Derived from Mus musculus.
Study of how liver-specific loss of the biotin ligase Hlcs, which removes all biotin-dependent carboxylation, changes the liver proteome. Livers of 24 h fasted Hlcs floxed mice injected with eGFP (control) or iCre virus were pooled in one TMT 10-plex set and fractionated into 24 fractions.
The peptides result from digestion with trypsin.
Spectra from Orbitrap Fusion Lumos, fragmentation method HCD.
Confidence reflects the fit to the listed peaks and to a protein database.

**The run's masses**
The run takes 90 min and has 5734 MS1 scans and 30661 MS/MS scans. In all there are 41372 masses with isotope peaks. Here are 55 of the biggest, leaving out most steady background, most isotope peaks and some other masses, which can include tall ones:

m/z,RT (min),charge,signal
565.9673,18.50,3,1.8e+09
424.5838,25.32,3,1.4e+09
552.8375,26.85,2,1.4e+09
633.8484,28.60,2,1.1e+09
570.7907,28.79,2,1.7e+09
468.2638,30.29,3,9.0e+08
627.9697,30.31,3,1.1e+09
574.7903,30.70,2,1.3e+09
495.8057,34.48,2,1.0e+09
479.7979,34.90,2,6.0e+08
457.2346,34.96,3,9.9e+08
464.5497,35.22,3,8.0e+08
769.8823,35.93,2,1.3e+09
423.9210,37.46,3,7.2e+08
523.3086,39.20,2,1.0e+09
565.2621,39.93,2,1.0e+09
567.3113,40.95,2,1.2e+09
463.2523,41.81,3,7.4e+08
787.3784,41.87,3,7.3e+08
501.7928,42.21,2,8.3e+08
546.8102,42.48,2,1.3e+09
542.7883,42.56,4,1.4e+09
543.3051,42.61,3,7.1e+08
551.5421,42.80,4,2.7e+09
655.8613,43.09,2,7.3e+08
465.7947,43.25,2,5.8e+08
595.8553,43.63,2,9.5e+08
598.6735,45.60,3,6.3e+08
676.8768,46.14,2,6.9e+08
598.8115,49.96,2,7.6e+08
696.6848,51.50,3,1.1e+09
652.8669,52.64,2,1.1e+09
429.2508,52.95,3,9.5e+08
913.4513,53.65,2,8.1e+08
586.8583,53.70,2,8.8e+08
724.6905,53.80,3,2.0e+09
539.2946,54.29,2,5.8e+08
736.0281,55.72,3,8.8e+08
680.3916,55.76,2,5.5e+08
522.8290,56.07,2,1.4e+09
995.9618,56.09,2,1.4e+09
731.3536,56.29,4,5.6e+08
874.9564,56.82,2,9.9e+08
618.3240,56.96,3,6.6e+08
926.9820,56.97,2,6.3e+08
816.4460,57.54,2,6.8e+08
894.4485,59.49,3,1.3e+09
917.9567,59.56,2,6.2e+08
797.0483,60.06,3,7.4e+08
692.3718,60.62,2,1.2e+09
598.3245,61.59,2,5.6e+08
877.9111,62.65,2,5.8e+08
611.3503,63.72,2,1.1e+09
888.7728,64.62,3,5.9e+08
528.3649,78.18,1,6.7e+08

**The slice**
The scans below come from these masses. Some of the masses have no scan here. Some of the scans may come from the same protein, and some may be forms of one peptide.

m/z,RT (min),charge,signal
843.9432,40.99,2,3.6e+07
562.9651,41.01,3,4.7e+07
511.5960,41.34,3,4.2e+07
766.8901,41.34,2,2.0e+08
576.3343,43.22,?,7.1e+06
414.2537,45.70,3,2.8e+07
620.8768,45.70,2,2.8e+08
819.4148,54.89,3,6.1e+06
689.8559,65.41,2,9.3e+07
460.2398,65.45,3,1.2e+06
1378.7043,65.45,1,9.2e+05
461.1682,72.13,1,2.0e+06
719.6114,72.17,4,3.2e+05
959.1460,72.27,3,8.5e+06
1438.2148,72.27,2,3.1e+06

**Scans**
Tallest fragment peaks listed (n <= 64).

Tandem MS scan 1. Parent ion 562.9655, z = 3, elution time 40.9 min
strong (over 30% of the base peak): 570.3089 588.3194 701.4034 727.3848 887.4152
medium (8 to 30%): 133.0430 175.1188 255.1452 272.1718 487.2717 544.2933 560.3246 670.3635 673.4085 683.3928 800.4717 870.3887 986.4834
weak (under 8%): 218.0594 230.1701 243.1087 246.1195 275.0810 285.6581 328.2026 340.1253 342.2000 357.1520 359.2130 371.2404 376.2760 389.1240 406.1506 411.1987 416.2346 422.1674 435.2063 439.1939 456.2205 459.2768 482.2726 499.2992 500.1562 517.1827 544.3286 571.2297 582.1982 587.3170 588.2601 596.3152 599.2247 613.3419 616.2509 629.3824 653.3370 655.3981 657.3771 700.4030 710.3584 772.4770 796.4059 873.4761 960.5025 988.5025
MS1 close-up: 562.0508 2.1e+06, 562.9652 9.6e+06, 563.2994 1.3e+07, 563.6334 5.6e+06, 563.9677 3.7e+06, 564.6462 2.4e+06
Fragment assignments:
- 133.04: immonium C(cam)
- 175.12: y1
- 218.06: internal C(+57.02)G
- 230.17: intact tag
- 243.11: internal NQ
- 255.15: y2-NH3
- 272.17: y2
- 275.08: internal C(+57.02)GG
- 357.15: internal GGNQ
- 359.21: b1
- 371.24: y3
- 389.12: internal C(+57.02)GGN
- 416.23: b2
- 459.28: a3
- 482.27: y4-NH3
- 487.27: b3
- 499.30: y4
- 560.32: a4
- 570.31: b4-H2O
- 588.32: b4
- 596.32: y5-NH3
- 613.34: y5
- 653.34: y6-NH3
- 670.36: y6
- 673.41: a5
- 683.39: b5-H2O
- 701.40: b5
- 710.36: y7-NH3
- 727.38: y7
- 772.48: a6
- 800.47: b6
- 870.39: y8-NH3
- 887.42: y8
- 960.50: b7
- 986.48: y9
Peptide: (+229.16)-EGATLVC(+57.02)GGNQVPR 99%

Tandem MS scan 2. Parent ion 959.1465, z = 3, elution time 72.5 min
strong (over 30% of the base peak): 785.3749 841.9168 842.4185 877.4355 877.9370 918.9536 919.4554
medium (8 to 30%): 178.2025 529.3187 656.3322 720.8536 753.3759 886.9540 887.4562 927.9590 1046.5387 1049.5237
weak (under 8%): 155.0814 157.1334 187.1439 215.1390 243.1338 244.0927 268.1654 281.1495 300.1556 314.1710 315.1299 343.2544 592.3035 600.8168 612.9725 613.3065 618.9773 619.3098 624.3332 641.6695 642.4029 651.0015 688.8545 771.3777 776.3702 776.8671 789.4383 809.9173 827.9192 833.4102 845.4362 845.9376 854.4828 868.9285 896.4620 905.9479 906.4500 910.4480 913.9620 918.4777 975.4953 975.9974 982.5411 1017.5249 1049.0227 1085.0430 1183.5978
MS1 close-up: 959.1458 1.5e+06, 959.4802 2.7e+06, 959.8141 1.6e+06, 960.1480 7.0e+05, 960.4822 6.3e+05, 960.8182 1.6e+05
Fragment assignments:
- 187.14: internal TI-CO
- 215.14: internal TI
- 243.13: internal EL
- 244.09: internal DAG
- 281.15: y2
- 300.16: internal ADL
- 314.17: internal ELA
- 315.13: internal DAGA
- 343.25: b1
- 529.32: b3
- 592.30: b8++
- 642.40: b4
- 656.33: b9++
- 720.85: b10++
- 776.37: b11-H2O++
- 776.87: b11-NH3++
- 785.37: b11++
- 789.44: b5
- 833.41: b12-NH3++
- 841.92: b12++
- 842.42: b12++ M+1
- 854.48: b6-CH4SO
- 868.93: b13-NH3++
- 877.44: b13++
- 877.94: b13++ M+1
- 906.45: y17-H2O++
- 918.48: b6
- 918.95: b14-H2O++
- 919.46: b14-H2O++ M+1
- 927.96: b14++
- 975.50: b15-H2O++
- 976.00: b15-H2O++ M+1
- 982.54: b7-CH4SO
- 1046.54: b7
- 1049.02: b16++
- 1049.52: b16++ M+1
- 1183.60: b8
Peptide: (+229.16)-LADLM(+15.99)EQHQEELATIEALDAGAVY 99%

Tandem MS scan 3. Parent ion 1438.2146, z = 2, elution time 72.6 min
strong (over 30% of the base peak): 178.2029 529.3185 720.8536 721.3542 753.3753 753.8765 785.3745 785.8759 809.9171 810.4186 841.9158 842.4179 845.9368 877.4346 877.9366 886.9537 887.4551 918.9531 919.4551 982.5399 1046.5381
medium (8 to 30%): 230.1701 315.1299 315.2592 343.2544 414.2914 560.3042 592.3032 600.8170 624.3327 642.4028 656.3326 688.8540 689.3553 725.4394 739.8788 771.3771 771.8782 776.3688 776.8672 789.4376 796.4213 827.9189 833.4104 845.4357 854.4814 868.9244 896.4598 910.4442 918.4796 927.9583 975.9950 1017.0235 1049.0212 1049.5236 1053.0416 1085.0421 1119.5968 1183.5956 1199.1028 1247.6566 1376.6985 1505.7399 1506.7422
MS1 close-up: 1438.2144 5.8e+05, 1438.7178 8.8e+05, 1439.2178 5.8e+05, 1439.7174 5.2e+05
The same neutral mass as scan 2, in a different charge state and at about the same time. The peaks in common include that scan's b5, b6, b7, b8, b12++, b13++, b14++ and b16++.
Fragment assignments:
- 230.17: intact tag
- 315.13: internal DAGA
- 315.26: a1
- 343.25: b1
- 414.29: b2
- 529.32: b3
- 642.40: b4
- 725.44: b5-CH4SO
- 789.44: b5
- 833.41: b12-NH3++
- 841.92: b12++
- 842.42: b12++ M+1
- 854.48: b6-CH4SO
- 868.92: b13-NH3++
- 877.43: b13++
- 877.94: b13++ M+1
- 918.48: b6
- 918.95: b14-H2O++
- 919.46: b14-H2O++ M+1
- 927.96: b14++
- 976.00: b15-NH3++
- 982.54: b7-CH4SO
- 1046.54: b7
- 1049.02: b16++
- 1049.52: b16++ M+1
- 1119.60: b8-CH4SO
- 1183.60: b8
- 1247.66: b9-CH4SO
- 1376.70: b10-CH4SO
- 1505.74: b11-CH4SO
- 1506.74: b11-CH4SO M+1
Peptide: (+229.16)-LADLM(+15.99)EQHQEELATIEALDAGAVY 99%

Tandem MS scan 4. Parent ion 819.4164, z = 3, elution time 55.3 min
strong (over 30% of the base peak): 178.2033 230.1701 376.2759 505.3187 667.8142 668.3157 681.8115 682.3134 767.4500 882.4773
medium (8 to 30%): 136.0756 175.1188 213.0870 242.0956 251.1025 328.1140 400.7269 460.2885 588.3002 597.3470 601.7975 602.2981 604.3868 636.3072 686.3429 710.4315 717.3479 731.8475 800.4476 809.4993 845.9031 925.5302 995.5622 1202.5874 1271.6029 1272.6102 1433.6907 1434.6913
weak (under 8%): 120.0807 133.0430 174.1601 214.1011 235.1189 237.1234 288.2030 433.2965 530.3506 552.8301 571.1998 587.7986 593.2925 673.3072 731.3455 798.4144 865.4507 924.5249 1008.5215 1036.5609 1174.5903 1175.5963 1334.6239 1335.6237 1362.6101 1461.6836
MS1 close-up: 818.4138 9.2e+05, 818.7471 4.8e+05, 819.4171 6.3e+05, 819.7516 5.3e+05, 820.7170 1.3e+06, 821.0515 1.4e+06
Fragment assignments:
- 133.04: immonium C(cam)
- 136.08: immonium Y
- 230.17: intact tag
- 376.28: y1
- 400.73: b5++
- 505.32: y2
- 601.80: b9++
- 602.30: b9++ M+1
- 604.39: y3
- 681.81: b10++
- 682.31: b10++ M+1
- 731.35: b11++
- 731.85: b11++ M+1
- 767.45: y4
- 800.45: b5
- 865.45: y5-NH3
- 882.48: y5
- 995.56: y6
- 1174.59: a9
- 1175.60: a9 M+1
- 1202.59: b9
- 1334.62: a10
- 1335.62: a10 M+1
- 1362.61: b10
- 1433.69: a11
- 1434.69: a11 M+1
- 1461.68: b11
Peptide: (+229.16)-LRGEDGESEC(+57.02)VIN(+0.98)YVEK(+229.16) 99%

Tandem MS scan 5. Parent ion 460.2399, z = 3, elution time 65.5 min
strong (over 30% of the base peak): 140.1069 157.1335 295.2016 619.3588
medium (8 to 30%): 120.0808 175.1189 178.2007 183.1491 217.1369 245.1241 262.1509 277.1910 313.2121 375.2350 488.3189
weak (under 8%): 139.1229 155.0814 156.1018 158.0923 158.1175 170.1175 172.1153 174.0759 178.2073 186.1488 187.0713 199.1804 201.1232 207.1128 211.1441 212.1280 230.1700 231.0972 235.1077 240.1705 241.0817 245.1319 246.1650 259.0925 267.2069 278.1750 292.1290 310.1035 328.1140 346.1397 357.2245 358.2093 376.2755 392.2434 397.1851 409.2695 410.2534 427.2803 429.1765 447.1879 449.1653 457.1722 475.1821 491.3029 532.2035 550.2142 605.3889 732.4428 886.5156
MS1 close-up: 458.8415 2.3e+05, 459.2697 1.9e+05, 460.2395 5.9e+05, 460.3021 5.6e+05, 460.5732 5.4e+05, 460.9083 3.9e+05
Fragment assignments:
- 120.08: immonium F
- 158.09: y1-NH3
- 175.12: y1
- 231.10: a2
- 241.08: b2-H2O
- 245.12: y2-NH3
- 259.09: b2
- 262.15: y2
- 292.13: internal SFG
- 328.11: b3-H2O
- 357.22: y3-H2O
- 358.21: y3-NH3
- 375.24: y3
- 475.18: b4-H2O
- 488.32: y4
- 532.20: b5-H2O
- 550.21: b5
- 619.36: y5
- 732.44: y6
- 886.52: y8
Peptide: EESFGPIMIISR 99%

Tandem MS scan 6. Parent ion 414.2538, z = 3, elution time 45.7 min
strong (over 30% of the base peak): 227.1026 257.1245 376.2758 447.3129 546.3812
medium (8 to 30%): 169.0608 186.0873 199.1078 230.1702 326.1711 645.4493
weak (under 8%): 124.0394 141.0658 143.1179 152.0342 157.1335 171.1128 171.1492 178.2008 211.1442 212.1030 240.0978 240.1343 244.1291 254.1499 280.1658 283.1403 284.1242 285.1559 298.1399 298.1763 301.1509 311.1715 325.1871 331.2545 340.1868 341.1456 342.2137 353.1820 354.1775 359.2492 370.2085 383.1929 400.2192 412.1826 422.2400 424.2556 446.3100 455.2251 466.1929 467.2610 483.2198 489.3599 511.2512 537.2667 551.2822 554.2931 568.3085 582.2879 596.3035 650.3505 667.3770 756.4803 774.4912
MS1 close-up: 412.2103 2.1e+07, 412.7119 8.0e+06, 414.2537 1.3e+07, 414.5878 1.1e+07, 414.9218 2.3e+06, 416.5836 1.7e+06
Fragment assignments:
- 143.12: internal VA-CO
- 169.06: b2-NH3
- 171.11: internal VA
- 186.09: b2
- 199.11: internal PE-CO
- 211.14: internal LP
- 227.10: internal PE
- 230.17: intact tag
- 240.10: b3-NH3
- 257.12: b3
- 326.17: internal PEV
- 340.19: internal LPE
- 342.21: a4
- 353.18: b4-NH3
- 359.25: y1-NH3
- 370.21: b4
- 376.28: y1
- 447.31: y2
- 467.26: b5
- 546.38: y3
- 568.31: a6
- 596.30: b6
- 645.45: y4
- 756.48: y5-H2O
- 774.49: y5
Peptide: GQALPEVVAK(+229.16) 99%

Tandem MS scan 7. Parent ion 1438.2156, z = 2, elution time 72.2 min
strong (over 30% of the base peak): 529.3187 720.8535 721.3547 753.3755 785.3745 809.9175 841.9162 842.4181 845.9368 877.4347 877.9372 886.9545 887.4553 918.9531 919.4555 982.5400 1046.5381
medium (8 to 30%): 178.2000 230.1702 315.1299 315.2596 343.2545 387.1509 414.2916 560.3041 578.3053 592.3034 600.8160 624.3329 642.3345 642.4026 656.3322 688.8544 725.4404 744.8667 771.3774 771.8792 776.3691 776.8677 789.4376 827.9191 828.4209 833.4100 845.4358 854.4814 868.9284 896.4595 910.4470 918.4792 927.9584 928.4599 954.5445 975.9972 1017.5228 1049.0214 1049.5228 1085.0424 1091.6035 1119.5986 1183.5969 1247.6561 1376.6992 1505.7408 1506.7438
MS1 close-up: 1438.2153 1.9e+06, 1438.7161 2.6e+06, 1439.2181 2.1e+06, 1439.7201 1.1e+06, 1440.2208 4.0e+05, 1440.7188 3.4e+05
The same neutral mass as scan 2, in a different charge state and at about the same time. The peaks in common include that scan's b5, b6, b7, b8, b12++, b13++, b14++ and b16++.
Fragment assignments:
- 230.17: intact tag
- 315.13: internal DAGA
- 315.26: a1
- 343.25: b1
- 387.15: internal QEE
- 414.29: b2
- 529.32: b3
- 642.40: b4
- 725.44: b5-CH4SO
- 789.44: b5
- 833.41: b12-NH3++
- 841.92: b12++
- 842.42: b12++ M+1
- 854.48: b6-CH4SO
- 868.93: b13-NH3++
- 877.43: b13++
- 877.94: b13++ M+1
- 918.48: b6
- 918.95: b14-H2O++
- 919.46: b14-H2O++ M+1
- 927.96: b14++
- 928.46: b14++ M+1
- 982.54: b7-CH4SO
- 1046.54: b7
- 1049.02: b16++
- 1049.52: b16++ M+1
- 1119.60: b8-CH4SO
- 1183.60: b8
- 1247.66: b9-CH4SO
- 1376.70: b10-CH4SO
- 1505.74: b11-CH4SO
- 1506.74: b11-CH4SO M+1
Peptide: (+229.16)-LADLM(+15.99)EQHQEELATIEALDAGAVY 99%

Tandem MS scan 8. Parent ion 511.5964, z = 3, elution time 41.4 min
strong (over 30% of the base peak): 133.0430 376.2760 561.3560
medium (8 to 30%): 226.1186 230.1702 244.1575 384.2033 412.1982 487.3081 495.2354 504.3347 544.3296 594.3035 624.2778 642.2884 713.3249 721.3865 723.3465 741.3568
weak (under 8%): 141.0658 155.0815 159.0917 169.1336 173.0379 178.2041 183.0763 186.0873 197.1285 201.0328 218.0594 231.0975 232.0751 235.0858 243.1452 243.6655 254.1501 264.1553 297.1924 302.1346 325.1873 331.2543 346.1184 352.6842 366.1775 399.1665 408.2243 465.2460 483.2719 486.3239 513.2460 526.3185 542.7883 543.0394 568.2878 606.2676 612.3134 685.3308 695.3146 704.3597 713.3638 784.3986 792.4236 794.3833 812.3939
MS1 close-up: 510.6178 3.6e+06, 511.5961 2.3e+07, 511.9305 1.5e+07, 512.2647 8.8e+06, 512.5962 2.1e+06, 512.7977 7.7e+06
Fragment assignments:
- 133.04: immonium C(cam)
- 155.08: internal PG
- 159.09: immonium W
- 169.13: a2
- 186.09: internal GQ
- 197.13: b2
- 218.06: internal C(+57.02)G
- 226.12: internal PGA
- 230.17: intact tag
- 231.10: internal TE
- 232.08: internal AC(+57.02)
- 244.16: y2-NH3++
- 254.15: b3
- 297.19: a4
- 302.13: internal TEA
- 325.19: b4
- 346.12: internal C(+57.02)GQ
- 352.68: y4-NH3++
- 376.28: y1
- 412.20: internal PGAW
- 486.32: y2-H2O
- 487.31: y2-NH3
- 504.33: y2
- 513.25: internal PGAWT
- 544.33: y3-NH3
- 561.36: y3
- 594.30: b6-H2O
- 612.31: b6
- 642.29: internal PGAWTE
- 704.36: y4-NH3
- 713.36: a7
- 721.39: y4
- 723.35: b7-H2O
- 741.36: b7
- 784.40: a8
- 792.42: y5
- 794.38: b8-H2O
- 812.39: b8
Peptide: VPGAWTEAC(+57.02)GQK(+229.16) 99%

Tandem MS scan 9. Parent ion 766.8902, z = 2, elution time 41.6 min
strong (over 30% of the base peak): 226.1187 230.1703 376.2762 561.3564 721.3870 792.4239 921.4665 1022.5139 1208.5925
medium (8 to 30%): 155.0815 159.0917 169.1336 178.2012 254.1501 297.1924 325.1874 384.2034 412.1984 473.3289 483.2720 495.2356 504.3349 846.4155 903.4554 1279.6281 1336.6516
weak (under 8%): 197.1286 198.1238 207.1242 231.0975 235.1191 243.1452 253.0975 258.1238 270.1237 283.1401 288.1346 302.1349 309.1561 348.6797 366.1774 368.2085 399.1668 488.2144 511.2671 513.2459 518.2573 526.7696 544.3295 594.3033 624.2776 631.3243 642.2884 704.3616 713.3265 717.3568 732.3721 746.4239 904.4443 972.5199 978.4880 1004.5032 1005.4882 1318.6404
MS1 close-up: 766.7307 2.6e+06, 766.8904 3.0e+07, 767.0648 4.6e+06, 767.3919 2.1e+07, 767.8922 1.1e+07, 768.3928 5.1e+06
The same neutral mass as scan 8, at another charge and at about the same time. Shared peaks include that scan's b2, b3, b4, y1, y2, y3, y4 and y5.
Fragment assignments:
- 155.08: internal PG
- 159.09: immonium W
- 169.13: a2
- 197.13: b2
- 226.12: internal PGA
- 230.17: intact tag
- 231.10: internal TE
- 254.15: b3
- 258.12: internal AW
- 270.12: internal WT-H2O
- 288.13: internal WT
- 297.19: a4
- 302.13: internal TEA
- 325.19: b4
- 376.28: y1
- 412.20: internal PGAW
- 483.27: a5
- 488.21: internal AWTE
- 504.33: y2
- 511.27: b5
- 513.25: internal PGAWT
- 544.33: y3-NH3
- 561.36: y3
- 594.30: b6-H2O
- 642.29: internal PGAWTE
- 704.36: y4-NH3
- 717.36: y11++
- 721.39: y4
- 792.42: y5
- 903.46: y6-H2O
- 904.44: y6-NH3
- 921.47: y6
- 1004.50: y7-H2O
- 1005.49: y7-NH3
- 1022.51: y7
- 1208.59: y8
- 1279.63: y9
- 1318.64: y10-H2O
- 1336.65: y10
Peptide: VPGAWTEAC(+57.02)GQK(+229.16) 99%

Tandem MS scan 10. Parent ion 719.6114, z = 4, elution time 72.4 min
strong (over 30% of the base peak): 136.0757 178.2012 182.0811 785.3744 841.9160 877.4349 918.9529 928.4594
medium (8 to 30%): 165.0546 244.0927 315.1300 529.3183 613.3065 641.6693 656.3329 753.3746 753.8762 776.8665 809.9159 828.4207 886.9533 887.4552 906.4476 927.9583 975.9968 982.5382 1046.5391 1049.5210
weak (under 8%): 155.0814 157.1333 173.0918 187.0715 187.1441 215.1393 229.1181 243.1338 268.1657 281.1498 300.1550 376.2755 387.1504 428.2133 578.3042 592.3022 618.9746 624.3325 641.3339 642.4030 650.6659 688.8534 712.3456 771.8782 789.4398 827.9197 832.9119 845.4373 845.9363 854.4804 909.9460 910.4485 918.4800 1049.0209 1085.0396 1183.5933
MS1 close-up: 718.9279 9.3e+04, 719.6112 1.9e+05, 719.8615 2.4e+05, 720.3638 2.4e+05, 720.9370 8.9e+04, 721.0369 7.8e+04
Same neutral mass as scan 7, at another charge and at about the same time. Recurring here: that scan's b5, b6, b7, b8, b12++, b13++, b14++ and b16++.
Fragment assignments:
- 136.08: immonium Y
- 155.08: internal AT-H2O
- 173.09: internal AT
- 182.08: y1
- 187.07: internal AD
- 187.14: internal TI-CO
- 215.14: internal TI
- 229.12: internal DL
- 243.13: internal EL
- 244.09: internal DAG
- 281.15: y2
- 300.16: internal ADL
- 315.13: internal DAGA
- 387.15: internal QEE
- 529.32: b3
- 592.30: b8++
- 642.40: b4
- 656.33: b9++
- 712.35: b10-NH3++
- 776.87: b11-NH3++
- 785.37: b11++
- 789.44: b5
- 832.91: b12-H2O++
- 841.92: b12++
- 854.48: b6-CH4SO
- 877.43: b13++
- 906.45: y17-H2O++
- 918.48: b6
- 918.95: b14-H2O++
- 927.96: b14++
- 928.46: b14++ M+1
- 982.54: b7-CH4SO
- 1046.54: b7
- 1049.02: b16++
- 1049.52: b16++ M+1
- 1183.59: b8
Peptide: (+229.16)-LADLM(+15.99)EQHQEELATIEALDAGAVY 99%

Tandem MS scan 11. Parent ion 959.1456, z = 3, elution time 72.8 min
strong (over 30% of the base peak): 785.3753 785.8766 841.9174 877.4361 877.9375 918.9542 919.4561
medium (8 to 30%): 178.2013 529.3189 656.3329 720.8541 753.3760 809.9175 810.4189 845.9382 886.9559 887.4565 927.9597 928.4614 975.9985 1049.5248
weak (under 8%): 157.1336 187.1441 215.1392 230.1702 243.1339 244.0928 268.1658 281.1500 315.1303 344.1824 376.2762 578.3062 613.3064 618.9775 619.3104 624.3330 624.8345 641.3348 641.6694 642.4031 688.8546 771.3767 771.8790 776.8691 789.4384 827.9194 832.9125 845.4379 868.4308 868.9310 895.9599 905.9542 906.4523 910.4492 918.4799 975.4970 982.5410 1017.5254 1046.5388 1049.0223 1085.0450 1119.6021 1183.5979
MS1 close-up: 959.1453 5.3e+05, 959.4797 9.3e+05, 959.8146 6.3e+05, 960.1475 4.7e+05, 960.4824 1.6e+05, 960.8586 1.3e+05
The same neutral mass as scan 3, at another charge and at about the same time. The peaks in common include scan 3's b5, b6, b7, b8, b12++, b13++, b14++ and b16++.
Fragment assignments:
- 187.14: internal TI-CO
- 215.14: internal TI
- 230.17: intact tag
- 243.13: internal EL
- 244.09: internal DAG
- 281.15: y2
- 315.13: internal DAGA
- 344.18: internal TIE
- 529.32: b3
- 642.40: b4
- 656.33: b9++
- 720.85: b10++
- 776.87: b11-NH3++
- 785.38: b11++
- 785.88: b11++ M+1
- 789.44: b5
- 832.91: b12-H2O++
- 841.92: b12++
- 868.43: b13-H2O++
- 868.93: b13-NH3++
- 877.44: b13++
- 877.94: b13++ M+1
- 906.45: y17-H2O++
- 918.48: b6
- 918.95: b14-H2O++
- 919.46: b14-H2O++ M+1
- 927.96: b14++
- 928.46: b14++ M+1
- 975.50: b15-H2O++
- 976.00: b15-H2O++ M+1
- 982.54: b7-CH4SO
- 1046.54: b7
- 1049.02: b16++
- 1049.52: b16++ M+1
- 1119.60: b8-CH4SO
- 1183.60: b8
Peptide: (+229.16)-LADLM(+15.99)EQHQEELATIEALDAGAVY 99%

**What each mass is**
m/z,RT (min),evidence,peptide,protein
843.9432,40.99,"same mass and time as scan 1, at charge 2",(+229.16)-EGATLVC(+57.02)GGNQVPR,Aldh1l1
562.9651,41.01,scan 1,(+229.16)-EGATLVC(+57.02)GGNQVPR,Aldh1l1
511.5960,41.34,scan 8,VPGAWTEAC(+57.02)GQK(+229.16),Aldh1l1
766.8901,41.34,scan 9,VPGAWTEAC(+57.02)GQK(+229.16),Aldh1l1
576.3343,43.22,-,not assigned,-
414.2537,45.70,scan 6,GQALPEVVAK(+229.16),Aldh1l1
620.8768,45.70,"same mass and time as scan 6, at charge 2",GQALPEVVAK(+229.16),Aldh1l1
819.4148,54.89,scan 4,(+229.16)-LRGEDGESEC(+57.02)VIN(+0.98)YVEK(+229.16),Aldh1l1
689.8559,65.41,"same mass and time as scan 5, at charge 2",EESFGPIMIISR,Aldh1l1
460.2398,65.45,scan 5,EESFGPIMIISR,Aldh1l1
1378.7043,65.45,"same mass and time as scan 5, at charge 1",EESFGPIMIISR,Aldh1l1
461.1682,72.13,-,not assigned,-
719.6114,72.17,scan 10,(+229.16)-LADLM(+15.99)EQHQEELATIEALDAGAVY,Aldh1l1
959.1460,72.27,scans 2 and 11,(+229.16)-LADLM(+15.99)EQHQEELATIEALDAGAVY,Aldh1l1
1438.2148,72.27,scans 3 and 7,(+229.16)-LADLM(+15.99)EQHQEELATIEALDAGAVY,Aldh1l1

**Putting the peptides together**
- Scans 1, 2, 3, 4, 5, 6, 7, 8, 9, 10 and 11: 6 peptides of Cytosolic 10-formyltetrahydrofolate dehydrogenase (Aldh1l1, Q8R0Y6). These scans cover residues 63-72, 230-241, 395-411, 492-515, 768-781 and 803-814 of its 902 residues.